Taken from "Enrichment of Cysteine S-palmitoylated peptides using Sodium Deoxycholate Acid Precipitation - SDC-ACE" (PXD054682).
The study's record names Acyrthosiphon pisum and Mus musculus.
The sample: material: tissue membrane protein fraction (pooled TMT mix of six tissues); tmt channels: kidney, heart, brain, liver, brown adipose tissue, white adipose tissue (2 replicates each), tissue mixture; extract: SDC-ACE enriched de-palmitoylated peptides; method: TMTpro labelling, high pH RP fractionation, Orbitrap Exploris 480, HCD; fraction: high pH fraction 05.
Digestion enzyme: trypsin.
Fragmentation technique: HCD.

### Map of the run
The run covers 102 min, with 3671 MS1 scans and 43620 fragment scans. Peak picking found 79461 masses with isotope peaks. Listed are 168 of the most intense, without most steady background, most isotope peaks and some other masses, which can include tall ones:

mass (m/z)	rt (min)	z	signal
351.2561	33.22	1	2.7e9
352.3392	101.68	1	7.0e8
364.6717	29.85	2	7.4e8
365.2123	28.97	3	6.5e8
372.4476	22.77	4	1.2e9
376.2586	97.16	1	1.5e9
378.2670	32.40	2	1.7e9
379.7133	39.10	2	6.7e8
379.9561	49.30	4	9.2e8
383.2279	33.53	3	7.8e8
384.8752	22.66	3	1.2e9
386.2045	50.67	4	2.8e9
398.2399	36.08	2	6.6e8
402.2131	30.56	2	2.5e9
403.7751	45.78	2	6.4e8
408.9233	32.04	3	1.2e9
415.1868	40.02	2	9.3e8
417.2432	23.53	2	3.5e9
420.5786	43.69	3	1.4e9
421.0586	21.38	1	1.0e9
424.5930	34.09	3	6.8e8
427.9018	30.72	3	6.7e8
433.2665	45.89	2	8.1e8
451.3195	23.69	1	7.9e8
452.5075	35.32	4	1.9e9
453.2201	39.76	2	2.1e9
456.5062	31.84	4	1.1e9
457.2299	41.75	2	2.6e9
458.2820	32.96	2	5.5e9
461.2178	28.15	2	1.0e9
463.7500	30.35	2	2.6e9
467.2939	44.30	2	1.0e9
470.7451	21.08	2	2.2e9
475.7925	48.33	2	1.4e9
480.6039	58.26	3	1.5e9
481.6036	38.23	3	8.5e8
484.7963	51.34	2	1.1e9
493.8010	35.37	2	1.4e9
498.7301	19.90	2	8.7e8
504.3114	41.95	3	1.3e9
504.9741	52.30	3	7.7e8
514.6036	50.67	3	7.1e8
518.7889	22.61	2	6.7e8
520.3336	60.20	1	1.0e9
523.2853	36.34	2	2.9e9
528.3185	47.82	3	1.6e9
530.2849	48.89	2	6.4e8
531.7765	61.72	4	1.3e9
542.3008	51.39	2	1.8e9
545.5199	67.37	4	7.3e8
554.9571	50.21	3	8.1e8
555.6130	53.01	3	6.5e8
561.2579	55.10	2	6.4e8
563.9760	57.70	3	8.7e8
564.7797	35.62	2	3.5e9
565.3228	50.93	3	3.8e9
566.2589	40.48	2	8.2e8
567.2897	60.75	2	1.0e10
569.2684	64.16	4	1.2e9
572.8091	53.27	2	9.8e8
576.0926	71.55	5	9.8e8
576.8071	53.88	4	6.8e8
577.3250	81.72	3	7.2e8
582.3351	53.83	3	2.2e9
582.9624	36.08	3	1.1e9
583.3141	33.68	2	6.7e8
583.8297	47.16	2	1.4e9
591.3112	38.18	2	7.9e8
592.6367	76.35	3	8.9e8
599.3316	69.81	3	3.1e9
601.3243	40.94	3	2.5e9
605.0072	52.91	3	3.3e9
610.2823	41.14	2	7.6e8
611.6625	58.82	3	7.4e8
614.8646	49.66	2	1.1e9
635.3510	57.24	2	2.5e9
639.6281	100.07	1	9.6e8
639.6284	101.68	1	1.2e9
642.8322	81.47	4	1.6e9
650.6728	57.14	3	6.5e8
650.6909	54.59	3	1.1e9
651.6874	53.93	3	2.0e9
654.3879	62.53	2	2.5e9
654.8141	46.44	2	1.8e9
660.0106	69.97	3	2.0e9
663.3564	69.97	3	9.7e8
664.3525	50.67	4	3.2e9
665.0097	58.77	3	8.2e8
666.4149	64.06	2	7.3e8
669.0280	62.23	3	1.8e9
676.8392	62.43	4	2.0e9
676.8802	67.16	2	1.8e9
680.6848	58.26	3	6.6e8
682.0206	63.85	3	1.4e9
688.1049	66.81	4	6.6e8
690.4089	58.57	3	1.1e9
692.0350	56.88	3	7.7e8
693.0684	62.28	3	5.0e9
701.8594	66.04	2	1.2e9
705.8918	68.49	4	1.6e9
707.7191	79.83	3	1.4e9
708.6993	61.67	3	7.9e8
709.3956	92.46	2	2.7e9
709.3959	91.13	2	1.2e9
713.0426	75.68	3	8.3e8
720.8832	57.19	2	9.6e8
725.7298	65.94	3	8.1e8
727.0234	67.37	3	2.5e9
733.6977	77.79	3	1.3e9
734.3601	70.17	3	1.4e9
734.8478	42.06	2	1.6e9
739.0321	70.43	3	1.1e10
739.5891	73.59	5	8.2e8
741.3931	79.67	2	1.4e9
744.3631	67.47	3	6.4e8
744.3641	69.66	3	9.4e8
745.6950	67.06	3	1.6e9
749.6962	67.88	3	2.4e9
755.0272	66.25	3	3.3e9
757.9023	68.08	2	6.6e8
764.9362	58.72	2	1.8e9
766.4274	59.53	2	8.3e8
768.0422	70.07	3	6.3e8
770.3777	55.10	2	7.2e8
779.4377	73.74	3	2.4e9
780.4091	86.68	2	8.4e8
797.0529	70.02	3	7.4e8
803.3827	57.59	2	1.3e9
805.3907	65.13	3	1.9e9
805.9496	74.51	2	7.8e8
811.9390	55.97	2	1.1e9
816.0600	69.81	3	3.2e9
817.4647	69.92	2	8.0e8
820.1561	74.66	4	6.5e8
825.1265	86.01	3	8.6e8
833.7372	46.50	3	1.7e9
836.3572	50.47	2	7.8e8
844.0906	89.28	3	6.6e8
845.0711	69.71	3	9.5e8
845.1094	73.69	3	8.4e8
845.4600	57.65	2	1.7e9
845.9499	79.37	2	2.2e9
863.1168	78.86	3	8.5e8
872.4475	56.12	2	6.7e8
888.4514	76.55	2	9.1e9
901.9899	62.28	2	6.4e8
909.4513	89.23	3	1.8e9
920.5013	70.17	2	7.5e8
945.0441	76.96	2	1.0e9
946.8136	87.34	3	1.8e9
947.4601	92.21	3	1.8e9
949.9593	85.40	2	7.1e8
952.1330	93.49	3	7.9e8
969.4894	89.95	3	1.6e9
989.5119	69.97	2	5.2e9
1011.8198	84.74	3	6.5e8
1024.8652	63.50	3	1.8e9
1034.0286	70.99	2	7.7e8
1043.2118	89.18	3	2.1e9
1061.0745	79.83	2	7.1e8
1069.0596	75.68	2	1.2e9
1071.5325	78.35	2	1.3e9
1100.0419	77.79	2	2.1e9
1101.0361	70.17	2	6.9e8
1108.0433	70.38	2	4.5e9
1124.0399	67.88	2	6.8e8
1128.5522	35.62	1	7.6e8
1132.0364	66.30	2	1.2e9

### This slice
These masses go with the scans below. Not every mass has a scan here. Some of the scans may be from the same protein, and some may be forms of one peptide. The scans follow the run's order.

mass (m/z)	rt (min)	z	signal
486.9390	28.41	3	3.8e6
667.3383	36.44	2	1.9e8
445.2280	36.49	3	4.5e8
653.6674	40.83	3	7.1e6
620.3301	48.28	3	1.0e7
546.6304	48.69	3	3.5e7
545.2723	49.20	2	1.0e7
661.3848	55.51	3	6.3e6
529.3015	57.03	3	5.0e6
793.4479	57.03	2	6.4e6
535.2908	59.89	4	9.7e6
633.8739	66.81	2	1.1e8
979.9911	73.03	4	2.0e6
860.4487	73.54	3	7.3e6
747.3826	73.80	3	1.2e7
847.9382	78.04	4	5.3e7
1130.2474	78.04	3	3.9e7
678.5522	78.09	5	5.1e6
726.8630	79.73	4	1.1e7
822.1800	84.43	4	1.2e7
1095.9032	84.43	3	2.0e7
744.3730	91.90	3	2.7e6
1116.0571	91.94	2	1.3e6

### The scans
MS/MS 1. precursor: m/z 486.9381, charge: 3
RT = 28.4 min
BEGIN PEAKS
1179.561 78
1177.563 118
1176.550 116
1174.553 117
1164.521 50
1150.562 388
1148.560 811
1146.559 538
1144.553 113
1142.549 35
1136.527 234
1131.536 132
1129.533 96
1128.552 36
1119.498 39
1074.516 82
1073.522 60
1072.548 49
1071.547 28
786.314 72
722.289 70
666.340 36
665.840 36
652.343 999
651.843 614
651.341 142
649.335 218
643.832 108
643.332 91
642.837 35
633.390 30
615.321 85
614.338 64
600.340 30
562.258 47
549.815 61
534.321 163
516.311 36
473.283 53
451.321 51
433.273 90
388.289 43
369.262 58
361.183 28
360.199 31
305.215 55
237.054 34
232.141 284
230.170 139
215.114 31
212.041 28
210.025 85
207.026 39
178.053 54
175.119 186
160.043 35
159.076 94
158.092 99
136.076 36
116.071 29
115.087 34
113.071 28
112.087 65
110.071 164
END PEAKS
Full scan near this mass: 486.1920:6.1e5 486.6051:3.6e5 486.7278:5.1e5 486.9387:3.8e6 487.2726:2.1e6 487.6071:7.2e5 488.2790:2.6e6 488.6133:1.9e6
Ranked matches:
* [TMTpro]-K[TMTpro]C[Carbamidomethyl]SNEGR, high, 90%
Assigned peaks: 232.14 -> y2+ | 175.12 -> y1+ | 158.09 -> y1-NH3+ | 722.29 -> y6+ | 112.09 -> imm. R-NH3 | 614.34 -> b5++ | 549.82 -> b4++ | 369.26 -> b1++ | 305.22 -> intact tag | 562.26 -> y5+ | 215.11 -> y2-NH3+ | 361.18 -> y3+

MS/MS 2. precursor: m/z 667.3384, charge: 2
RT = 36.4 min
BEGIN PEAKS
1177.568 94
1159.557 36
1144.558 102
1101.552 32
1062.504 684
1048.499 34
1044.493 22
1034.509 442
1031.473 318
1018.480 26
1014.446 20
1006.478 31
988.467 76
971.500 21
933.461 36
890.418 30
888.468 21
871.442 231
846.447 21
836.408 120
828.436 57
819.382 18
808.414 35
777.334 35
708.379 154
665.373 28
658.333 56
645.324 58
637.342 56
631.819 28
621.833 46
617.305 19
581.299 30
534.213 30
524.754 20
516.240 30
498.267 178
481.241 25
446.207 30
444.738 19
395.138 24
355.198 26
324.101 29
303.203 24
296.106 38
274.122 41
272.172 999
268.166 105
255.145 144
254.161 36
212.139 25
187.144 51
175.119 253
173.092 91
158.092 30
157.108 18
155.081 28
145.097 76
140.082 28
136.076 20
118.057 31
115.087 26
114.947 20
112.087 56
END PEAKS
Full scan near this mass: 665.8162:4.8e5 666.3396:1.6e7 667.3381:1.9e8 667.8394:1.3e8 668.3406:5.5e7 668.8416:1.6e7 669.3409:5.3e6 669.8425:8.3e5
Ranked matches:
* ATLC[Carbamidomethyl]YARPEPR, very high, 99%
Assigned peaks: 272.17 -> y2+ | 1062.50 -> b9+ | 1034.51 -> a9+ | 1031.47 -> y8-NH3+ | 175.12 -> y1+ | 871.44 -> y7-NH3+ | 498.27 -> y4+ | 708.38 -> y6-NH3+ | 255.15 -> y2-NH3+ | 836.41 -> b7+ | 268.17 -> b3-H2O+ | 1144.56 -> y9-NH3+ | 173.09 -> b2+ | 145.10 -> a2+ | 637.34 -> y5-NH3+ | 112.09 -> imm. R-NH3 | 658.33 -> p-H2O++ | 274.12 -> internal-LC[Carbamidomethyl] | 296.11 -> internal-C[Carbamidomethyl]Y-CO | 933.46 -> b8+ | 1159.56 -> b10+ | 254.16 -> y2-H2O+ | 808.41 -> a7+ | 1048.50 -> y8+ | 158.09 -> y1-NH3+ | 446.21 -> b4+ | 581.30 -> y9++ | 516.24 -> y8-NH3++ | 324.10 -> internal-C[Carbamidomethyl]Y | 631.82 -> y10++ | 155.08 -> b2-H2O+ | 481.24 -> y4-NH3+ | 395.14 -> internal-C[Carbamidomethyl]YA | 1044.49 -> b9-H2O+ | 888.47 -> y7+ | 136.08 -> imm. Y | 524.75 -> y8++ | 444.74 -> y7++ | 157.11 -> y1-H2O+ | 819.38 -> b7-NH3+

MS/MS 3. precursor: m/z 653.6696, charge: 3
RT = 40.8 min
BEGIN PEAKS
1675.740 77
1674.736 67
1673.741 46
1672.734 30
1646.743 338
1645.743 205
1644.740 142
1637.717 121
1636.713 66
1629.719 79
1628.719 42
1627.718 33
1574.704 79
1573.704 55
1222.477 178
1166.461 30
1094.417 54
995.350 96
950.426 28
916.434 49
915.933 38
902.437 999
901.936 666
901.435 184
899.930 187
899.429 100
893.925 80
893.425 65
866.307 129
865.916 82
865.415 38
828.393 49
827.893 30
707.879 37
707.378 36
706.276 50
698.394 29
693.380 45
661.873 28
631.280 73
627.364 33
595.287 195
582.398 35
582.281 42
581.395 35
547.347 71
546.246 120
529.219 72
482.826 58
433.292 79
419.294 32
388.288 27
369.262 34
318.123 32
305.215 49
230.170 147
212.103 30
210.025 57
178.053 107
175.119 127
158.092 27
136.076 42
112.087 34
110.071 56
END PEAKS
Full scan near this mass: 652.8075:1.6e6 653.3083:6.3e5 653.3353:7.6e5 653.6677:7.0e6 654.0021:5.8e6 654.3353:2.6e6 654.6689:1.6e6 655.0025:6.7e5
Ranked matches:
* [TMTpro]-K[TMTpro]GAVEC[Carbamidomethyl]C[Carbamidomethyl]PNC[Carbamidomethyl]R, very high, 99%
Assigned peaks: 1222.48 -> y10+ | 866.31 -> y6+ | 175.12 -> y1+ | 546.25 -> y4+ | 995.35 -> y7+ | 433.29 -> b3++ | 529.22 -> y4-NH3+ | 547.35 -> b5++ | 482.83 -> b4++ | 1094.42 -> y8+ | 706.28 -> y5+ | 305.22 -> intact tag | 707.88 -> b7++ 13C | 707.38 -> b7++ | 112.09 -> imm. R-NH3 | 369.26 -> b1++ | 627.36 -> b6++ | 318.12 -> y2-NH3+ | 158.09 -> y1-NH3+

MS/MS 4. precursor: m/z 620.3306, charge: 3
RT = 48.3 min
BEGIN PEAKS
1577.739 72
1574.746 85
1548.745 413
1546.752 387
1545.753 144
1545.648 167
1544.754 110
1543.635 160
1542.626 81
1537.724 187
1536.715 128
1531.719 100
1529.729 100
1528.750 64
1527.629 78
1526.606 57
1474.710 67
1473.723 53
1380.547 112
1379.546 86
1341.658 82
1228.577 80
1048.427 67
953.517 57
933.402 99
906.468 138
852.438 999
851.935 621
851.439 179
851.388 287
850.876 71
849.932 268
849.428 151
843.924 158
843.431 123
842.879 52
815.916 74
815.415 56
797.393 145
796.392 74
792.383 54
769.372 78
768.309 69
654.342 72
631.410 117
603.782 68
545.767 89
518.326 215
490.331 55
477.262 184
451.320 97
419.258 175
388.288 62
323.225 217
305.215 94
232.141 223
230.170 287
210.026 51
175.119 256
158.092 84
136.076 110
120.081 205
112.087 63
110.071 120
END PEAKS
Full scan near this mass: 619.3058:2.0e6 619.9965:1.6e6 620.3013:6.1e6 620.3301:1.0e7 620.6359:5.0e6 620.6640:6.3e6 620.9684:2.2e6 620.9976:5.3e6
Ranked matches:
* [TMTpro]-NVIC[Carbamidomethyl]DK[TMTpro]C[Carbamidomethyl]EGR, very high, 99%
Assigned peaks: 175.12 -> y1+ | 232.14 -> y2+ | 518.33 -> b2+ | 477.26 -> y5++ | 419.26 -> b1+ | 906.47 -> b5+ | 631.41 -> b3+ | 305.22 -> intact tag | 158.09 -> y1-NH3+ | 1341.66 -> y8+ | 1228.58 -> y7+ | 112.09 -> imm. R-NH3 | 953.52 -> y5+ | 490.33 -> a2+

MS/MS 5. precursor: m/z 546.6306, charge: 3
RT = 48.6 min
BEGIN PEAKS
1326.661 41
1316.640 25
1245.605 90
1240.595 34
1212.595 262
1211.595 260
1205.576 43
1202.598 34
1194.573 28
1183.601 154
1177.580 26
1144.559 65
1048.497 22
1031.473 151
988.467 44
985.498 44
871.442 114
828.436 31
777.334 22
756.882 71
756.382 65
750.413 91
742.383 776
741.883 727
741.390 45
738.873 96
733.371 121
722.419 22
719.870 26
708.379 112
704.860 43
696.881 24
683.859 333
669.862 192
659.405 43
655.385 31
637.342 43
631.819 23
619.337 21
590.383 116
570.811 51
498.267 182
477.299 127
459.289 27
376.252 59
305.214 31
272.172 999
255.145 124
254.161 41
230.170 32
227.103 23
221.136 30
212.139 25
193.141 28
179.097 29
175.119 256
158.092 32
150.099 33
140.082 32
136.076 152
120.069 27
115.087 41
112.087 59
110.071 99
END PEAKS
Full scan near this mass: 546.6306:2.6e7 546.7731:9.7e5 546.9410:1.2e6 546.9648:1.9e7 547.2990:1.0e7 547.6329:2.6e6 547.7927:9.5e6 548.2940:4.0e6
Compared with scan 2, this peptide measures about 304.21 Da heavier. Shared peaks include that scan's y1+, y2+, y4+, y8+ and y10++. Shifted by that mass: scan 2's b2+ to 477.30, b4+ to 750.41.
Ranked matches:
* [TMTpro]-ATLC[Carbamidomethyl]YARPEPR, very high, 99%
Assigned peaks: 272.17 -> y2+ | 683.86 -> b9++ | 175.12 -> y1+ | 498.27 -> y4+ | 136.08 -> imm. Y | 1031.47 -> y8-NH3+ | 477.30 -> b2+ | 255.15 -> y2-NH3+ | 590.38 -> b3+ | 871.44 -> y7-NH3+ | 708.38 -> y6-NH3+ | 750.41 -> b4+ | 1245.61 -> y10-NH3+ | 1144.56 -> y9-NH3+ | 376.25 -> b1+ | 112.09 -> imm. R-NH3 | 570.81 -> b7++ | 637.34 -> y5-NH3+ | 254.16 -> y2-H2O+ | 158.09 -> y1-NH3+ | 305.21 -> intact tag | 459.29 -> b2-H2O+ | 631.82 -> y10++ | 227.10 -> internal-PE | 722.42 -> a4+ | 1048.50 -> y8+ | 619.34 -> b8++

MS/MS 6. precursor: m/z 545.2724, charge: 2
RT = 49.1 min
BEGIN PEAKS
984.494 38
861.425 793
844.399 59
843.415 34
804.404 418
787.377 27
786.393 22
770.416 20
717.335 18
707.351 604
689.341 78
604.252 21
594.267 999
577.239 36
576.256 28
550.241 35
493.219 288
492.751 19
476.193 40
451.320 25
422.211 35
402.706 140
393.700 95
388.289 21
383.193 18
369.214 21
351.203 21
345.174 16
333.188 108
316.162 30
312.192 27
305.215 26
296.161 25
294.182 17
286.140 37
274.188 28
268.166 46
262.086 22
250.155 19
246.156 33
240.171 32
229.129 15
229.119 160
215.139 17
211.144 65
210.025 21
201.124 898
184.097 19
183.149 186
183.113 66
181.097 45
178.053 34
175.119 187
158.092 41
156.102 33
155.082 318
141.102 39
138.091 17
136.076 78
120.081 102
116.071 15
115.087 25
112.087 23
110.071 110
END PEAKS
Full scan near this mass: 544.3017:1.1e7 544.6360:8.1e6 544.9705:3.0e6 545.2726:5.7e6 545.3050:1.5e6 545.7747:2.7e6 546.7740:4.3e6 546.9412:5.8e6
Ranked matches:
* DLGPLTC[Carbamidomethyl]SAR, very high, 99%
Assigned peaks: 594.27 -> y5+ | 201.12 -> a2+ | 861.43 -> y8+ | 707.35 -> y6+ | 804.40 -> y7+ | 155.08 -> internal-GP | 493.22 -> y4+ | 175.12 -> y1+ | 183.15 -> internal-PL-CO | 229.12 -> b2+ | 402.71 -> y7++ | 333.19 -> y3+ | 393.70 -> y7-H2O++ | 689.34 -> y6-H2O+ | 211.14 -> internal-PL | 268.17 -> internal-LGP | 158.09 -> y1-NH3+ | 476.19 -> y4-NH3+ | 286.14 -> b3+ | 577.24 -> y5-NH3+ | 422.21 -> y8-H2O++ | 843.42 -> y8-H2O+ | 246.16 -> y2+ | 316.16 -> y3-NH3+ | 576.26 -> y5-H2O+ | 787.38 -> y7-NH3+ | 312.19 -> internal-PLT | 112.09 -> imm. R-NH3 | 262.09 -> internal-TC[Carbamidomethyl] | 786.39 -> y7-H2O+ | 369.21 -> internal-GPLT | 383.19 -> b4+ | 215.14 -> internal-LT | 294.18 -> internal-PLT-H2O | 345.17 -> y6-H2O++ | 229.13 -> y2-NH3+

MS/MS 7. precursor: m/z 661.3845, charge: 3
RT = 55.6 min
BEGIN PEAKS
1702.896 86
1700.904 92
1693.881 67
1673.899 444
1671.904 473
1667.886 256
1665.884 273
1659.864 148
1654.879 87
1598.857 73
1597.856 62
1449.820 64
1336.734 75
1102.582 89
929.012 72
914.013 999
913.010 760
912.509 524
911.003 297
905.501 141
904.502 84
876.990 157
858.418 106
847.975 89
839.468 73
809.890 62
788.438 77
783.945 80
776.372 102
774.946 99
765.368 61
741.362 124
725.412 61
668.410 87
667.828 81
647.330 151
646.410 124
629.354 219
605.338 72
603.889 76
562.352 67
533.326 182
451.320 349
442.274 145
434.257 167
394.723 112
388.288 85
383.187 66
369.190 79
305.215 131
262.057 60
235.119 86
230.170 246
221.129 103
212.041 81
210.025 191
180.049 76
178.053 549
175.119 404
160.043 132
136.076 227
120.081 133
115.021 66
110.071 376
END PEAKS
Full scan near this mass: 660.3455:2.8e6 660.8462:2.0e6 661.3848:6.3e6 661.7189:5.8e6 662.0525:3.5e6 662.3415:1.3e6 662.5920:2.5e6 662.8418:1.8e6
Ranked matches:
* [TMTpro]-EVIQK[TMTpro]EC[Carbamidomethyl]AQIR, very high, 99%
Assigned peaks: 175.12 -> y1+ | 533.33 -> b2+ | 434.26 -> b1+ | 647.33 -> y5+ | 305.22 -> intact tag | 646.41 -> b3+ | 776.37 -> y6+ | 774.95 -> y10++ | 847.98 -> b9++ | 668.41 -> b6++ | 783.95 -> b8++ | 603.89 -> b5++ | 1336.73 -> y8+ | 839.47 -> b9-NH3++ | 1449.82 -> y9+ | 725.41 -> y9++

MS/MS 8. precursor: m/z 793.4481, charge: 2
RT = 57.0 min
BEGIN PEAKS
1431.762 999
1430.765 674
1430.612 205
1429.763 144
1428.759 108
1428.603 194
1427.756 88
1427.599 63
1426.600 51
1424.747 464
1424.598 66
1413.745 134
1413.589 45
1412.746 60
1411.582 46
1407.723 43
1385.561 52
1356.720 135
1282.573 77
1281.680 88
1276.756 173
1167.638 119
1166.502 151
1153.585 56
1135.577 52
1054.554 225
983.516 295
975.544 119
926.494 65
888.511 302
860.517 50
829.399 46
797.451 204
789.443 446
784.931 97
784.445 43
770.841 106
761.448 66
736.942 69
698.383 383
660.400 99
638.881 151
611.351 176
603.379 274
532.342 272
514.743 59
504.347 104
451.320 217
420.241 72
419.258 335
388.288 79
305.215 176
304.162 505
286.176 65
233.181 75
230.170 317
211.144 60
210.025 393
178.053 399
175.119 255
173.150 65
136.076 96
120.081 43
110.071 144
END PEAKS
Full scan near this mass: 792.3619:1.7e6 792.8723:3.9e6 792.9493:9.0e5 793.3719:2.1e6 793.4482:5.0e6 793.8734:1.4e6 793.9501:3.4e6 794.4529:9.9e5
Ranked matches:
* [TMTpro]-NLAGEVSC[Carbamidomethyl]K[TMTpro], very high, 99%
Assigned peaks: 789.44 -> b5+ | 698.38 -> y3+ | 419.26 -> b1+ | 888.51 -> b6+ | 983.52 -> y6+ | 603.38 -> b3+ | 532.34 -> b2+ | 1054.55 -> y7+ | 451.32 -> y1+ | 797.45 -> y4+ | 305.22 -> intact tag | 611.35 -> y2+ | 1167.64 -> y8+ | 975.54 -> b7+ | 504.35 -> a2+ | 660.40 -> b4+ | 784.93 -> p-NH3++ | 761.45 -> a5+ | 926.49 -> y5+ | 1135.58 -> b8+ | 860.52 -> a6+ | 784.45 -> p-H2O++

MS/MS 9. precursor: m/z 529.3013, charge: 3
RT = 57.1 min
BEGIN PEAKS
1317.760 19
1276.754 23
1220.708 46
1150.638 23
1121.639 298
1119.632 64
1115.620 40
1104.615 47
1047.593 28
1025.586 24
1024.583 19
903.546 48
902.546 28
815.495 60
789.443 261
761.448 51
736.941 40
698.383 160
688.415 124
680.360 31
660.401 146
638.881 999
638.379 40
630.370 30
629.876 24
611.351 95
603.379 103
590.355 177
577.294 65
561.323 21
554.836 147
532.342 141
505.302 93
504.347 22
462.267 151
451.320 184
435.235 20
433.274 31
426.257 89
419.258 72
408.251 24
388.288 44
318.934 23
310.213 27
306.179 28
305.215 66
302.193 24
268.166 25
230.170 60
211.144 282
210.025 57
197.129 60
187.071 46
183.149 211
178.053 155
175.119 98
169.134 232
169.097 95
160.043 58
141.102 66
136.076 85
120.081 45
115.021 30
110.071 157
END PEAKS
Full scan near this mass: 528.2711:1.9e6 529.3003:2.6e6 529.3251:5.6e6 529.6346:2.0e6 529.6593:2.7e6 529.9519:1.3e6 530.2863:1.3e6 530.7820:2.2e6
Same neutral mass as scan 8, at another charge and at about the same time. The peaks in common include that scan's b1+, b2+, b3+, b4+, b5+, y1+, y2+ and y3+.
Ranked matches:
* [TMTpro]-NLAGEVSC[Carbamidomethyl]K[TMTpro], very high, 99%
Assigned peaks: 789.44 -> b5+ | 451.32 -> y1+ | 698.38 -> y3+ | 660.40 -> b4+ | 532.34 -> b2+ | 603.38 -> b3+ | 611.35 -> y2+ | 419.26 -> b1+ | 305.22 -> intact tag | 761.45 -> a5+ | 306.18 -> y2++ | 504.35 -> a2+

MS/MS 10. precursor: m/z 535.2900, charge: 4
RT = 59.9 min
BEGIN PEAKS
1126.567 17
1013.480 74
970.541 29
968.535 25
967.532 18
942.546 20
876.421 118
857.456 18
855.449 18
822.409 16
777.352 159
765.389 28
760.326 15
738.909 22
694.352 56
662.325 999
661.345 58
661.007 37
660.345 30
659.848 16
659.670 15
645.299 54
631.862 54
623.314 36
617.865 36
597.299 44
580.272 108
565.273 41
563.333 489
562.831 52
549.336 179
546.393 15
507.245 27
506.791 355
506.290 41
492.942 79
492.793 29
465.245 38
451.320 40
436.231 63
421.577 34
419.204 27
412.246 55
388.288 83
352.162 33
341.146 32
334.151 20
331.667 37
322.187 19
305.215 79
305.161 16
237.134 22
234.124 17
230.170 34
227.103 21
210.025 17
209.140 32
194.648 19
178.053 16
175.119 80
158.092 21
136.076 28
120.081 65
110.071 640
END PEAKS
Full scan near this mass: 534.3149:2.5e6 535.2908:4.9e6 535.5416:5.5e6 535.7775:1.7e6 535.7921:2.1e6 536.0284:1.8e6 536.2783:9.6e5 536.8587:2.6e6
Ranked matches:
* [TMTpro]-C[Carbamidomethyl]DK[TMTpro]LHVDPENFR, very high, 99%
Assigned peaks: 662.33 -> y5+ | 110.07 -> imm. H | 563.33 -> b4++ | 506.79 -> b3++ | 777.35 -> y6+ | 876.42 -> y7+ | 580.27 -> b2+ | 175.12 -> y1+ | 305.22 -> intact tag | 492.94 -> b7+++ | 1013.48 -> y8+ | 120.08 -> imm. F | 436.23 -> y3+ | 631.86 -> b5++ | 645.30 -> y5-NH3+ | 565.27 -> y4+ | 465.25 -> b1+ | 331.67 -> y5++ | 421.58 -> b5+++ | 352.16 -> internal-HVD | 209.14 -> internal-HV-CO | 341.15 -> internal-PEN | 507.25 -> y8++ | 419.20 -> y3-NH3+ | 237.13 -> internal-HV | 738.91 -> b7++ | 227.10 -> internal-PE | 158.09 -> y1-NH3+ | 322.19 -> y2+ | 1126.57 -> y9+ | 305.16 -> y2-NH3+ | 760.33 -> y6-NH3+ | 546.39 -> internal-K[TMTpro]L

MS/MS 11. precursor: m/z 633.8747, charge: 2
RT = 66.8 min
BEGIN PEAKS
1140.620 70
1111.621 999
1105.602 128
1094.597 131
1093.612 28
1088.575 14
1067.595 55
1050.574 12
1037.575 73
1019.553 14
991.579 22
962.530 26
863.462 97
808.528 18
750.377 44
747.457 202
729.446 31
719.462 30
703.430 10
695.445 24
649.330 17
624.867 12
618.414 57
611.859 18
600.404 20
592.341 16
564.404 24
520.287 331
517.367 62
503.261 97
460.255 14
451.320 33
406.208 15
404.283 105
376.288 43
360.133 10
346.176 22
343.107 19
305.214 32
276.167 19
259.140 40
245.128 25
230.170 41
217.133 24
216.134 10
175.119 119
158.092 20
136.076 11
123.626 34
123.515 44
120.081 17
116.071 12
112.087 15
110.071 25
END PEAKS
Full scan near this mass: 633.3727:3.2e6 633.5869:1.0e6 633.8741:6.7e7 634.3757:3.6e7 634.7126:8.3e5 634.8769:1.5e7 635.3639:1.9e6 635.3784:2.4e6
Ranked matches:
* [TMTpro]-VITEPFTR, very high, 99%
Assigned peaks: 520.29 -> y4+ | 747.46 -> b4+ | 175.12 -> y1+ | 404.28 -> b1+ | 863.46 -> y7+ | 503.26 -> y4-NH3+ | 517.37 -> b2+ | 618.41 -> b3+ | 750.38 -> y6+ | 376.29 -> a1+ | 259.14 -> y2-NH3+ | 305.21 -> intact tag | 729.45 -> b4-H2O+ | 719.46 -> a4+ | 991.58 -> b6+ | 346.18 -> internal-PFT | 600.40 -> b3-H2O+ | 158.09 -> y1-NH3+ | 276.17 -> y2+ | 649.33 -> y5+ | 120.08 -> imm. F | 406.21 -> y3-NH3+ | 112.09 -> imm. R-NH3 | 624.87 -> p-H2O++

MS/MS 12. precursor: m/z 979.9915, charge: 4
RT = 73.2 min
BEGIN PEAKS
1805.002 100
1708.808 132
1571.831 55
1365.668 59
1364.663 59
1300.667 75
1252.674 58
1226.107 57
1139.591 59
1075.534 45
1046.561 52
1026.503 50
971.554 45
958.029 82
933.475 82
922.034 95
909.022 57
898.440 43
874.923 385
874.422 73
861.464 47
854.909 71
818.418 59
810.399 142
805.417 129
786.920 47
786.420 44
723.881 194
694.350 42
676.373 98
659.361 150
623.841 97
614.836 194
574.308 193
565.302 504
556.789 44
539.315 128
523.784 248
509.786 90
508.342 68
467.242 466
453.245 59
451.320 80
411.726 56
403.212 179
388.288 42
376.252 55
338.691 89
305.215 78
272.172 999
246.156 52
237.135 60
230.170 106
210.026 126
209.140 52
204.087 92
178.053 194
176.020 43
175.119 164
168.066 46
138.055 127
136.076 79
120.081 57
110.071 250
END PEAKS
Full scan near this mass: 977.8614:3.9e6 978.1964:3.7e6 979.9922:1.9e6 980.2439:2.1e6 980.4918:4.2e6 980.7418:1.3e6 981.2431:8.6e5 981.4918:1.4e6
Ranked matches:
* [TMTpro]-AYHEQLTVAEITNAC[Carbamidomethyl]FEPANQM[Oxidation]VK[TMTpro]C[Carbamidomethyl]DPR, high, 90%
Assigned peaks: 272.17 -> y2+ | 565.30 -> b7-H2O++ | 467.24 -> b5++ | 110.07 -> imm. H | 523.78 -> b6++ | 614.84 -> b8-H2O++ | 723.88 -> b10++ | 574.31 -> b7++ | 403.21 -> b4++ | 175.12 -> y1+ | 659.36 -> b9++ | 805.42 -> b4+ | 539.32 -> b2+ | 676.37 -> b3+ | 623.84 -> b8++ | 338.69 -> b3++ | 933.48 -> b5+ | 136.08 -> imm. Y | 305.22 -> intact tag | 874.42 -> y12-NH3++ | 818.42 -> y11++ | 120.08 -> imm. F | 1571.83 -> y11-CH4SO+ | 376.25 -> b1+ | 1046.56 -> b6+ | 786.92 -> y11-CH4SO++ 13C | 786.42 -> y11-CH4SO++

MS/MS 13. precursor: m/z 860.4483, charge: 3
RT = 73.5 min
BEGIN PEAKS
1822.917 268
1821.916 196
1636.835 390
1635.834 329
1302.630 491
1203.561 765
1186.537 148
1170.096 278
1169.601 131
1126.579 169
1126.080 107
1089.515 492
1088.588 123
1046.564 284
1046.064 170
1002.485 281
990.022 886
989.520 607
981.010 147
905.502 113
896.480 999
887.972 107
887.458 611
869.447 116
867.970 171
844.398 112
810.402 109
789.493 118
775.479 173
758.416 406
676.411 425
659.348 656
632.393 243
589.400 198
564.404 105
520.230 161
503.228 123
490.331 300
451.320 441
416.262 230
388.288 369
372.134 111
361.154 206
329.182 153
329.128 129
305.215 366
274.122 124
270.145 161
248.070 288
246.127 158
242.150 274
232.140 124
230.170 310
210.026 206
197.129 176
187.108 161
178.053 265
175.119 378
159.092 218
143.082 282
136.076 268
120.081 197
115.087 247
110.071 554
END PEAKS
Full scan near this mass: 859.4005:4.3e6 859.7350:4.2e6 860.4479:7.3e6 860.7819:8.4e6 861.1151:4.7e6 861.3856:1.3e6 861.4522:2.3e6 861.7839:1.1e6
Ranked matches:
* AAVSC[Carbamidomethyl]LWGK[TMTpro]VNSDEVGGEALGR, very high, 99%
Assigned peaks: 896.48 -> y15++ | 1203.56 -> y12+ | 659.35 -> y7+ | 887.46 -> y9+ | 1089.52 -> y11+ | 1302.63 -> y13+ | 676.41 -> internal-WGK[TMTpro] | 758.42 -> y8+ | 175.12 -> y1+ | 305.22 -> intact tag | 490.33 -> internal-GK[TMTpro] | 248.07 -> internal-SC[Carbamidomethyl] | 1046.56 -> y17++ 13C | 143.08 -> b2+ | 1002.49 -> y10+ | 1170.10 -> y19++ 13C | 242.15 -> b3+ | 1822.92 -> b14+ 13C | 115.09 -> a2+ | 416.26 -> y4+ | 159.09 -> imm. W | 361.15 -> internal-SC[Carbamidomethyl]L | 589.40 -> internal-GK[TMTpro]V | 1821.92 -> b14+ | 775.48 -> internal-WGK[TMTpro]V | 867.97 -> y14++ | 1046.06 -> y17++ | 1126.58 -> y18++ 13C | 187.11 -> internal-VS | 246.13 -> internal-C[Carbamidomethyl]L-CO | 329.18 -> b4+ | 1186.54 -> y12-NH3+ | 1169.60 -> y19++ | 232.14 -> y2+ | 274.12 -> internal-C[Carbamidomethyl]L | 789.49 -> internal-LWGK[TMTpro] | 869.45 -> y9-H2O+ | 1126.08 -> y18++ | 887.97 -> y15-NH3++

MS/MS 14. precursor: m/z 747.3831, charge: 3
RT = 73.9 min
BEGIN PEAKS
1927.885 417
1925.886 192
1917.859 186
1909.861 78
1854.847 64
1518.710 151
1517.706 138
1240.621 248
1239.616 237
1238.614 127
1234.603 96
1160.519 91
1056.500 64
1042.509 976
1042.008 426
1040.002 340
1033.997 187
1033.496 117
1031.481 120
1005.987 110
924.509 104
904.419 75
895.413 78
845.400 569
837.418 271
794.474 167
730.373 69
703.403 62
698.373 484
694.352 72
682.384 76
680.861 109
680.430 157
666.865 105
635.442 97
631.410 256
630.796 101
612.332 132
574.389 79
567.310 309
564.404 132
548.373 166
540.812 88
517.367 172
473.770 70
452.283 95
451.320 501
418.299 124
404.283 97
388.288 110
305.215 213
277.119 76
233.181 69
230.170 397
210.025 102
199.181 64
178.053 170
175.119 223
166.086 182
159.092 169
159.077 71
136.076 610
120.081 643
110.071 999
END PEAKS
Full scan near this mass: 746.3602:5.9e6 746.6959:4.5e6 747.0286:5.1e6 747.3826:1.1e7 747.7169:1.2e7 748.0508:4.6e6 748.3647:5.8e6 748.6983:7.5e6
Ranked matches:
* [TMTpro]-FDYDWEREC[Carbamidomethyl]AIK[TMTpro], very high, 99%
Assigned peaks: 120.08 -> imm. F | 136.08 -> imm. Y | 845.40 -> b4+ | 451.32 -> y1+ | 698.37 -> y8++ | 567.31 -> b2+ | 837.42 -> y10++ | 305.22 -> intact tag | 159.09 -> imm. W | 564.40 -> y2+ | 1031.48 -> b5+ | 924.51 -> y5+ | 635.44 -> y3+ | 452.28 -> b1+ | 1160.52 -> b6+ | 540.81 -> y6++ | 895.41 -> b11++ | 730.37 -> b3+

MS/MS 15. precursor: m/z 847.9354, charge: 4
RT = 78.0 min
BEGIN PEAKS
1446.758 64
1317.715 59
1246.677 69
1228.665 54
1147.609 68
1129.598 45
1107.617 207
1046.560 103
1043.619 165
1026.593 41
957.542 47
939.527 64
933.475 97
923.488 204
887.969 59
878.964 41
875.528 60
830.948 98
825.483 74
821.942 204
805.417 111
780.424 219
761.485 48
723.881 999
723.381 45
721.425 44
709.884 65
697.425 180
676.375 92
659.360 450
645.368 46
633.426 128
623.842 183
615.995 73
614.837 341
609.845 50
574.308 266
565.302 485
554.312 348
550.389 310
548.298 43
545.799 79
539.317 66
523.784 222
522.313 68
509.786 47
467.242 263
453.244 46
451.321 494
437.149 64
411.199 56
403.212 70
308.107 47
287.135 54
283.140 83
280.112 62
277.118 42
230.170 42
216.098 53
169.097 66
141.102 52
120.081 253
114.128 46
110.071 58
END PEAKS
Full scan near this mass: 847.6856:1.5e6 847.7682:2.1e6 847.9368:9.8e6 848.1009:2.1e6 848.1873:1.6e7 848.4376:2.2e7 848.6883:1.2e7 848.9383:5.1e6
Against scan 12, this peptide measures about 528.22 Da lighter. Shared peaks include that scan's b5+, b5++, b6+, b6++, b7++, b8++, b9++ and b10++. Shifted by that mass, divided by the ion's charge: that scan's y11++ to 554.31 (y7++ here).
Ranked matches:
* [TMTpro]-AYHEQLTVAEITNAC[Carbamidomethyl]FEPANQM[Oxidation]VK[TMTpro], very high, 99%
Assigned peaks: 723.88 -> b10++ | 451.32 -> y1+ | 565.30 -> b7-H2O++ | 659.36 -> b9++ | 554.31 -> y7++ | 614.84 -> b8-H2O++ | 550.39 -> y2+ | 574.31 -> b7++ | 467.24 -> b5++ | 120.08 -> imm. F | 523.78 -> b6++ | 780.42 -> b11++ | 1107.62 -> y7+ | 821.94 -> b12-H2O++ | 923.49 -> b14++ | 623.84 -> b8++ | 697.43 -> y3+ | 1043.62 -> y7-CH4SO+ | 633.43 -> y3-CH4SO+ | 805.42 -> b4+ | 1046.56 -> b6+ | 830.95 -> b12++ | 933.48 -> b5+ | 676.38 -> b3+ | 283.14 -> internal-PAN | 545.80 -> y7-NH3++ | 825.48 -> y4+ | 403.21 -> b4++ | 1246.68 -> b8+ | 522.31 -> y7-CH4SO++ | 1147.61 -> b7+ | 169.10 -> internal-PA | 539.32 -> b2+ | 437.15 -> internal-C[Carbamidomethyl]FE | 1446.76 -> b10+ | 939.53 -> y5+ | 280.11 -> internal-C[Carbamidomethyl]F-CO | 875.53 -> y5-CH4SO+ | 887.97 -> b13++ | 1317.72 -> b9+ | 110.07 -> imm. H | 411.20 -> internal-PANQ | 287.14 -> internal-TNA | 1228.67 -> b8-H2O+ | 216.10 -> internal-TN | 141.10 -> internal-PA-CO | 761.49 -> y4-CH4SO+ | 308.11 -> internal-C[Carbamidomethyl]F | 1129.60 -> b7-H2O+ | 277.12 -> internal-FE | 878.96 -> b13-H2O++

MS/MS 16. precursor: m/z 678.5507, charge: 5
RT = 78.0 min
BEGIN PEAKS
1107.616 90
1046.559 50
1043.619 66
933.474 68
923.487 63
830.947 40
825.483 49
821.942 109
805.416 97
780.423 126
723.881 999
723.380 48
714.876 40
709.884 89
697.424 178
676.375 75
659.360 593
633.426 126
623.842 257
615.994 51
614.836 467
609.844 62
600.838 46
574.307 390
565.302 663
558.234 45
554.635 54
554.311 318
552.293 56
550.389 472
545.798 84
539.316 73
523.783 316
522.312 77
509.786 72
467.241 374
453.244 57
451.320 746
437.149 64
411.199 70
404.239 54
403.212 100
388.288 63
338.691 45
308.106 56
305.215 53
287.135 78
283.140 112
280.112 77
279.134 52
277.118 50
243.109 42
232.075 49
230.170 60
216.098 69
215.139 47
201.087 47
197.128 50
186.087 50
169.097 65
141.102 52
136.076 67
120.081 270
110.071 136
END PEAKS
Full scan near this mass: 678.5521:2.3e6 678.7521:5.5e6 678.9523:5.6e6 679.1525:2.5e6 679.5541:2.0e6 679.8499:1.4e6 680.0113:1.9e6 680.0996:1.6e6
Same neutral mass as scan 15, in a different charge state and at about the same time. Recurring here: that scan's b12++, b14++, y1+, y2+, y3+, y4+, y7+ and y7++.
Ranked matches:
* [TMTpro]-AYHEQLTVAEITNAC[Carbamidomethyl]FEPANQM[Oxidation]VK[TMTpro], very high, 99%
Assigned peaks: 723.88 -> b10++ | 451.32 -> y1+ | 565.30 -> b7-H2O++ | 659.36 -> b9++ | 550.39 -> y2+ | 614.84 -> b8-H2O++ | 574.31 -> b7++ | 467.24 -> b5++ | 554.31 -> y7++ | 523.78 -> b6++ | 120.08 -> imm. F | 623.84 -> b8++ | 697.42 -> y3+ | 110.07 -> imm. H | 633.43 -> y3-CH4SO+ | 780.42 -> b11++ | 283.14 -> internal-PAN | 821.94 -> b12-H2O++ | 403.21 -> b4++ | 805.42 -> b4+ | 1107.62 -> y7+ | 545.80 -> y7-NH3++ | 287.14 -> internal-TNA | 522.31 -> y7-CH4SO++ | 280.11 -> internal-C[Carbamidomethyl]F-CO | 676.38 -> b3+ | 539.32 -> b2+ | 411.20 -> internal-PANQ | 216.10 -> internal-TN | 933.47 -> b5+ | 136.08 -> imm. Y | 1043.62 -> y7-CH4SO+ | 169.10 -> internal-PA | 437.15 -> internal-C[Carbamidomethyl]FE | 923.49 -> b14++ | 308.11 -> internal-C[Carbamidomethyl]F | 305.22 -> intact tag | 141.10 -> internal-PA-CO | 1046.56 -> b6+ | 277.12 -> internal-FE | 186.09 -> internal-NA | 197.13 -> internal-LT-H2O | 232.08 -> internal-AC[Carbamidomethyl] | 825.48 -> y4+ | 215.14 -> internal-LT | 201.09 -> internal-AE | 338.69 -> b3++ | 558.23 -> internal-YHEQ | 243.11 -> internal-NQ | 714.88 -> b10-H2O++ | 830.95 -> b12++

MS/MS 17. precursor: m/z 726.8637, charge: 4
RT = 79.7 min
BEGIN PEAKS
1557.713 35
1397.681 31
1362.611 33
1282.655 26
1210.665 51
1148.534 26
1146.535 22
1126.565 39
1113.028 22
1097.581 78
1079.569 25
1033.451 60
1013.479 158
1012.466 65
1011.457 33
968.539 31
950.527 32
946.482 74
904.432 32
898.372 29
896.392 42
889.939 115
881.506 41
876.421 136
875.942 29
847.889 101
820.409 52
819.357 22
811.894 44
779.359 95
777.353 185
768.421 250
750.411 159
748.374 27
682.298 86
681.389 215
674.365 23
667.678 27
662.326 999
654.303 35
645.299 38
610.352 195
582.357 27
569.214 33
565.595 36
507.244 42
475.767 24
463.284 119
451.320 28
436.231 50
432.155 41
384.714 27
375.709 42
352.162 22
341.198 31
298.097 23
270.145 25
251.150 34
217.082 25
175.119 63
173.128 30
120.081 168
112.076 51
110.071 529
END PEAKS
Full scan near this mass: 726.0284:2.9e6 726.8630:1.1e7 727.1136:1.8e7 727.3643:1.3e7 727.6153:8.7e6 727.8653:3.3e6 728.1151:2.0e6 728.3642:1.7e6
Ranked matches:
* [TMTpro]-GTFASLSELHC[Carbamidomethyl]DRLHVDPENFR, very high, 99%
Assigned peaks: 662.33 -> y5+ | 110.07 -> imm. H | 768.42 -> b5+ | 681.39 -> b4+ | 610.35 -> b3+ | 777.35 -> y6+ | 120.08 -> imm. F | 750.41 -> b5-H2O+ | 1013.48 -> y8+ | 876.42 -> y7+ | 463.28 -> b2+ | 889.94 -> b13++ | 847.89 -> y13++ | 779.36 -> y12++ | 1097.58 -> b8+ | 946.48 -> b14++ | 1012.47 -> y16++ | 175.12 -> y1+ | 1210.67 -> b9+ | 436.23 -> y3+ | 811.89 -> b12++ | 507.24 -> y8++ | 881.51 -> b6+ | 1126.57 -> y9+ | 645.30 -> y5-NH3+ | 565.60 -> y13+++ | 1557.71 -> y12+ | 251.15 -> internal-LH | 950.53 -> b7-H2O+ | 904.43 -> y14++ | 1397.68 -> y11+ | 968.54 -> b7+ | 582.36 -> a3+ | 748.37 -> b17+++ | 1282.66 -> y10+ | 1079.57 -> b8-H2O+ | 217.08 -> internal-SE | 674.37 -> b10++ | 298.10 -> internal-HC[Carbamidomethyl] | 352.16 -> internal-HVD

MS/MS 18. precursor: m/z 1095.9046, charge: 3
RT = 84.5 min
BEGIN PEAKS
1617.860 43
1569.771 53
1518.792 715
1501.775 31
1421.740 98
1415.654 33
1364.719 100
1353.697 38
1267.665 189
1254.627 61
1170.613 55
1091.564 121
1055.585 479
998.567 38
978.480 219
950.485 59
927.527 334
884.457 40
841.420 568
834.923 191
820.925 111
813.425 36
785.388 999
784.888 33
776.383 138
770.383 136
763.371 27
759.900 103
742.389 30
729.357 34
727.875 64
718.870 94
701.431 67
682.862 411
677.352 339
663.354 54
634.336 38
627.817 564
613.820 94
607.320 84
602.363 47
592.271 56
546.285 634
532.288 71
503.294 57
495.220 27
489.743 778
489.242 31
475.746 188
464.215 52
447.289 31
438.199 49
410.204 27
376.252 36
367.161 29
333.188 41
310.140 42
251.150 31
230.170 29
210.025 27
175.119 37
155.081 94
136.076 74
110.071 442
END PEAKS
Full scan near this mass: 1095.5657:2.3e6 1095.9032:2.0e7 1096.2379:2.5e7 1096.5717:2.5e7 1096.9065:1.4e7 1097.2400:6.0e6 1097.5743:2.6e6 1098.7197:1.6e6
Ranked matches:
* [TMTpro]-AAC[Carbamidomethyl]YAHLYVTDVVPGPPDGAPEVVAVTGR, very high, 99%
Assigned peaks: 785.39 -> b11++ | 489.74 -> b6++ | 1518.79 -> y16+ | 546.29 -> b7++ | 841.42 -> b5+ | 627.82 -> b8++ | 1055.59 -> y11+ | 110.07 -> imm. H | 682.86 -> y14++ | 677.35 -> b9++ | 927.53 -> y9+ | 978.48 -> b6+ | 834.92 -> b12++ | 1267.67 -> y13+ | 776.38 -> b11-H2O++ | 770.38 -> b4+ | 1091.56 -> b7+ | 759.90 -> y16++ | 1364.72 -> y14+ | 1421.74 -> y15+ | 155.08 -> internal-PG | 718.87 -> b10-H2O++ | 607.32 -> b3+ | 136.08 -> imm. Y | 701.43 -> y7+ | 727.88 -> b10++ | 1254.63 -> b8+ | 950.49 -> a6+ | 503.29 -> y5+ | 1170.61 -> y12+ | 1569.77 -> b11+ | 464.22 -> internal-PGPPD | 438.20 -> internal-PPDGA | 602.36 -> y6+ | 1617.86 -> y17+ | 310.14 -> internal-PPD | 333.19 -> y3+ | 884.46 -> b13++ | 998.57 -> y10+ | 1353.70 -> b9+ | 634.34 -> y13++ | 175.12 -> y1+ | 813.43 -> a5+ | 376.25 -> b1+ | 447.29 -> b2+ | 1501.78 -> y16-NH3+ | 251.15 -> internal-HL | 742.39 -> a4+ | 367.16 -> internal-GPPD

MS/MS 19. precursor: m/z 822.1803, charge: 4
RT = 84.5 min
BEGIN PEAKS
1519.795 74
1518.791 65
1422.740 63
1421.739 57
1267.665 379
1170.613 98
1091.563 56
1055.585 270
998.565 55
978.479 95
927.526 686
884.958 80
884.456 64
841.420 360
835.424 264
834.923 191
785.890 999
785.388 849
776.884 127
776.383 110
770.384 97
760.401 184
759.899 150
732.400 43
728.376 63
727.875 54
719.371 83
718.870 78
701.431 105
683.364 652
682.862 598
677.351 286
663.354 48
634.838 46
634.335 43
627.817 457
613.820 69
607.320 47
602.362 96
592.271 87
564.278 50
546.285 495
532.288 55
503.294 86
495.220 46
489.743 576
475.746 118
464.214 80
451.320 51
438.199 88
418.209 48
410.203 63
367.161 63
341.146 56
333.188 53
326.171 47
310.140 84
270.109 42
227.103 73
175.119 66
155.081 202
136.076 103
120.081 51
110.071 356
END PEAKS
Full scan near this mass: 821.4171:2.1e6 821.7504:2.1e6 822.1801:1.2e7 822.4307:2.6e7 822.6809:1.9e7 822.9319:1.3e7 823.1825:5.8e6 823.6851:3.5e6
Same neutral mass as scan 18, in a different charge state and at about the same time. The peaks in common include scan 18's y11+, y12+, y13+, y13++, y14++, y15+, y16+ and y16++.
Ranked matches:
* [TMTpro]-AAC[Carbamidomethyl]YAHLYVTDVVPGPPDGAPEVVAVTGR, very high, 99%
Assigned peaks: 785.89 -> b11++ 13C | 785.39 -> b11++ | 927.53 -> y9+ | 683.36 -> y14++ 13C | 682.86 -> y14++ | 489.74 -> b6++ | 546.29 -> b7++ | 627.82 -> b8++ | 1267.67 -> y13+ | 841.42 -> b5+ | 110.07 -> imm. H | 677.35 -> b9++ | 1055.59 -> y11+ | 835.42 -> b12++ 13C | 155.08 -> internal-PG | 834.92 -> b12++ | 760.40 -> y16++ 13C | 759.90 -> y16++ | 776.88 -> b11-H2O++ 13C | 776.38 -> b11-H2O++ | 701.43 -> y7+ | 136.08 -> imm. Y | 1170.61 -> y12+ | 770.38 -> b4+ | 602.36 -> y6+ | 978.48 -> b6+ | 438.20 -> internal-PPDGA | 503.29 -> y5+ | 310.14 -> internal-PPD | 719.37 -> b10-H2O++ 13C | 464.21 -> internal-PGPPD | 884.96 -> b13++ 13C | 718.87 -> b10-H2O++ | 1519.80 -> y16+ 13C | 227.10 -> internal-PE | 175.12 -> y1+ | 1518.79 -> y16+ | 884.46 -> b13++ | 367.16 -> internal-GPPD | 728.38 -> b10++ 13C | 1422.74 -> y15+ 13C | 1421.74 -> y15+ | 1091.56 -> b7+ | 341.15 -> internal-PDGA | 998.57 -> y10+ | 727.88 -> b10++ | 333.19 -> y3+ | 607.32 -> b3+ | 326.17 -> internal-PEV | 634.84 -> y13++ 13C | 634.34 -> y13++ | 270.11 -> internal-PDG

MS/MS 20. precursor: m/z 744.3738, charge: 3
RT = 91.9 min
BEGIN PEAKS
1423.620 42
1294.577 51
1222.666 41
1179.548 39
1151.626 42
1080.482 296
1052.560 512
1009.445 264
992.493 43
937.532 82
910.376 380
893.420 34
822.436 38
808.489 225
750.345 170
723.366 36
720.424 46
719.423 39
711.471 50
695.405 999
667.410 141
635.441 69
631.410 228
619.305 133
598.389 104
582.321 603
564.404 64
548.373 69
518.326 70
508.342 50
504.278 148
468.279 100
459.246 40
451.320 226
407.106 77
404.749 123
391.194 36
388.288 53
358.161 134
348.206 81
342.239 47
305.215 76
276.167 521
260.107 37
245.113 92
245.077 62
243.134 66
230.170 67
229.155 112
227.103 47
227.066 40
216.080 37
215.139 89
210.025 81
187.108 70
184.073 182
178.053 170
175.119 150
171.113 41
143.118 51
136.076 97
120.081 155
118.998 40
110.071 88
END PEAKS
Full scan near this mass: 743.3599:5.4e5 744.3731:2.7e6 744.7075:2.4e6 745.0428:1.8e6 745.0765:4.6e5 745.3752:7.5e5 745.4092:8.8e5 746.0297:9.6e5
Ranked matches:
* [TMTpro]-YNILEDVAVC[Carbamidomethyl]MDLDTR, very high, 99%
Assigned peaks: 695.41 -> b3+ | 582.32 -> b2+ | 276.17 -> y2+ | 1052.56 -> b6+ | 910.38 -> y7+ | 1080.48 -> y9+ | 1009.45 -> y8+ | 808.49 -> b4+ | 750.35 -> y6+ | 175.12 -> y1+ | 504.28 -> y4+ | 667.41 -> a3+ | 358.16 -> internal-LED | 619.31 -> y5+ | 468.28 -> b1+ | 136.08 -> imm. Y | 215.14 -> internal-LE-CO | 937.53 -> b5+ | 407.11 -> internal-C[Carbamidomethyl]MD | 305.22 -> intact tag | 243.13 -> internal-LE | 245.08 -> internal-ED | 1294.58 -> y11+ | 143.12 -> internal-VA-CO | 1151.63 -> b7+ | 1423.62 -> y12+ | 1222.67 -> b8+ | 171.11 -> internal-VA | 227.07 -> internal-ED-H2O | 1179.55 -> y10+ | 260.11 -> internal-VC[Carbamidomethyl] | 391.19 -> y3+

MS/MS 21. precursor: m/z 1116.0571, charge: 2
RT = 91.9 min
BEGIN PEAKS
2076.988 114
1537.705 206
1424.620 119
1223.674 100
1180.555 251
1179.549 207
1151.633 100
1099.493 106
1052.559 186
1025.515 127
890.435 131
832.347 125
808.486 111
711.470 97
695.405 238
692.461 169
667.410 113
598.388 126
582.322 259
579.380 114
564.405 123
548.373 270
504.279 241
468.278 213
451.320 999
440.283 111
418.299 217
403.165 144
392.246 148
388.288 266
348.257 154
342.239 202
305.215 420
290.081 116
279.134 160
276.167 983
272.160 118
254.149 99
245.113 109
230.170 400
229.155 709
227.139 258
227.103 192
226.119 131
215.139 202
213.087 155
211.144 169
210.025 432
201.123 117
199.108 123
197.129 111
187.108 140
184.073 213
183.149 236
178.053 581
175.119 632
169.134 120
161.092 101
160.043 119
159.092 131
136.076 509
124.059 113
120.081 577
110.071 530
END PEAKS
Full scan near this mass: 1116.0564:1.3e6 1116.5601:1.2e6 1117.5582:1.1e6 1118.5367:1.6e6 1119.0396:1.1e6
Same neutral mass as scan 20, at another charge and at about the same time. The peaks in common include scan 20's b3+, b4+, b6+, b7+, y1+, y2+, y4+ and y10+.
Ranked matches:
* [TMTpro]-YNILEDVAVC[Carbamidomethyl]MDLDTR, very high, 99%
Assigned peaks: 276.17 -> y2+ | 175.12 -> y1+ | 136.08 -> imm. Y | 305.22 -> intact tag | 582.32 -> b2+ | 1180.56 -> y10+ 13C | 504.28 -> y4+ | 695.41 -> b3+ | 468.28 -> b1+ | 1179.55 -> y10+ | 1052.56 -> b6+ | 667.41 -> a3+ | 808.49 -> b4+ | 440.28 -> a1+ | 1151.63 -> b7+

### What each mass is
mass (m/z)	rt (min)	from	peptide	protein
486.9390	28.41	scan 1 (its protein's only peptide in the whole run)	[TMTpro]-K[TMTpro]C[Carbamidomethyl]SNEGR	Vps50 (rests on one peptide)
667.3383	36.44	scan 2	ATLC[Carbamidomethyl]YARPEPR	Slc34a1
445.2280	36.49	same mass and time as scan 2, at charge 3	ATLC[Carbamidomethyl]YARPEPR	Slc34a1
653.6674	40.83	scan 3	[TMTpro]-K[TMTpro]GAVEC[Carbamidomethyl]C[Carbamidomethyl]PNC[Carbamidomethyl]R	Dnaja1
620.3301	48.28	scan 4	[TMTpro]-NVIC[Carbamidomethyl]DK[TMTpro]C[Carbamidomethyl]EGR	Dnaja1
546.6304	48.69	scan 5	[TMTpro]-ATLC[Carbamidomethyl]YARPEPR	Slc34a1
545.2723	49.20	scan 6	DLGPLTC[Carbamidomethyl]SAR	Speg
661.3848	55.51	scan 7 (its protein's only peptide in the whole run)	[TMTpro]-EVIQK[TMTpro]EC[Carbamidomethyl]AQIR	Ap1g2 (rests on one peptide)
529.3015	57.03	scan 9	[TMTpro]-NLAGEVSC[Carbamidomethyl]K[TMTpro]	Speg
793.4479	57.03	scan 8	[TMTpro]-NLAGEVSC[Carbamidomethyl]K[TMTpro]	Speg
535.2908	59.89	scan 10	[TMTpro]-C[Carbamidomethyl]DK[TMTpro]LHVDPENFR	Hbb-b1 (or a close relative)
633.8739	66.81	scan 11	[TMTpro]-VITEPFTR	Slc34a1
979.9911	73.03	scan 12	[TMTpro]-AYHEQLTVAEITNAC[Carbamidomethyl]FEPANQM[Oxidation]VK[TMTpro]C[Carbamidomethyl]DPR	Tuba1c
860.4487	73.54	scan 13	AAVSC[Carbamidomethyl]LWGK[TMTpro]VNSDEVGGEALGR	Hbb-b1 (or a close relative)
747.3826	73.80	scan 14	[TMTpro]-FDYDWEREC[Carbamidomethyl]AIK[TMTpro]	Usp9x (or a close relative)
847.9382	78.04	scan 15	[TMTpro]-AYHEQLTVAEITNAC[Carbamidomethyl]FEPANQM[Oxidation]VK[TMTpro]	Tuba1c
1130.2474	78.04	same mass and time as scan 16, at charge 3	[TMTpro]-AYHEQLTVAEITNAC[Carbamidomethyl]FEPANQM[Oxidation]VK[TMTpro]	Tuba1c
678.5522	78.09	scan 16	[TMTpro]-AYHEQLTVAEITNAC[Carbamidomethyl]FEPANQM[Oxidation]VK[TMTpro]	Tuba1c
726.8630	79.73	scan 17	[TMTpro]-GTFASLSELHC[Carbamidomethyl]DRLHVDPENFR	a variant or close relative of Hbb-b1
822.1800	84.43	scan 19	[TMTpro]-AAC[Carbamidomethyl]YAHLYVTDVVPGPPDGAPEVVAVTGR	Speg
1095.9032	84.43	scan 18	[TMTpro]-AAC[Carbamidomethyl]YAHLYVTDVVPGPPDGAPEVVAVTGR	Speg
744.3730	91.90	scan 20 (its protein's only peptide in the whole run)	[TMTpro]-YNILEDVAVC[Carbamidomethyl]MDLDTR	Nos3 (rests on one peptide)
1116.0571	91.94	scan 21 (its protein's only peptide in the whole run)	[TMTpro]-YNILEDVAVC[Carbamidomethyl]MDLDTR	Nos3 (rests on one peptide)

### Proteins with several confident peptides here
- Scans 2, 5 and 11: 2 peptides of Sodium-dependent phosphate transport protein 2A (Slc34a1, Q60825). These scans cover residues 269-276 and 594-604 of its 637 residues.
- Scans 3 and 4: 2 peptides of DnaJ homolog subfamily A member 1 (Dnaja1, P63037). These scans cover residues 131-140 and 144-154 of its 397 residues.
- Scans 6, 8, 9, 18 and 19: 3 peptides of Striated muscle-specific serine/threonine-protein kinase (Speg, Q62407). These scans cover residues 1274-1302, 1463-1472 and 1566-1574 of its 3262 residues.
- Scans 10, 13 and 17: 3 peptides of Hemoglobin subunit beta-1 (Hbb-b1, P02088) or of its close relatives.
- Scans 12, 15 and 16: 2 peptides of Tubulin alpha-1C chain (Tuba1c, P68373). These scans cover residues 281-308 of its 449 residues.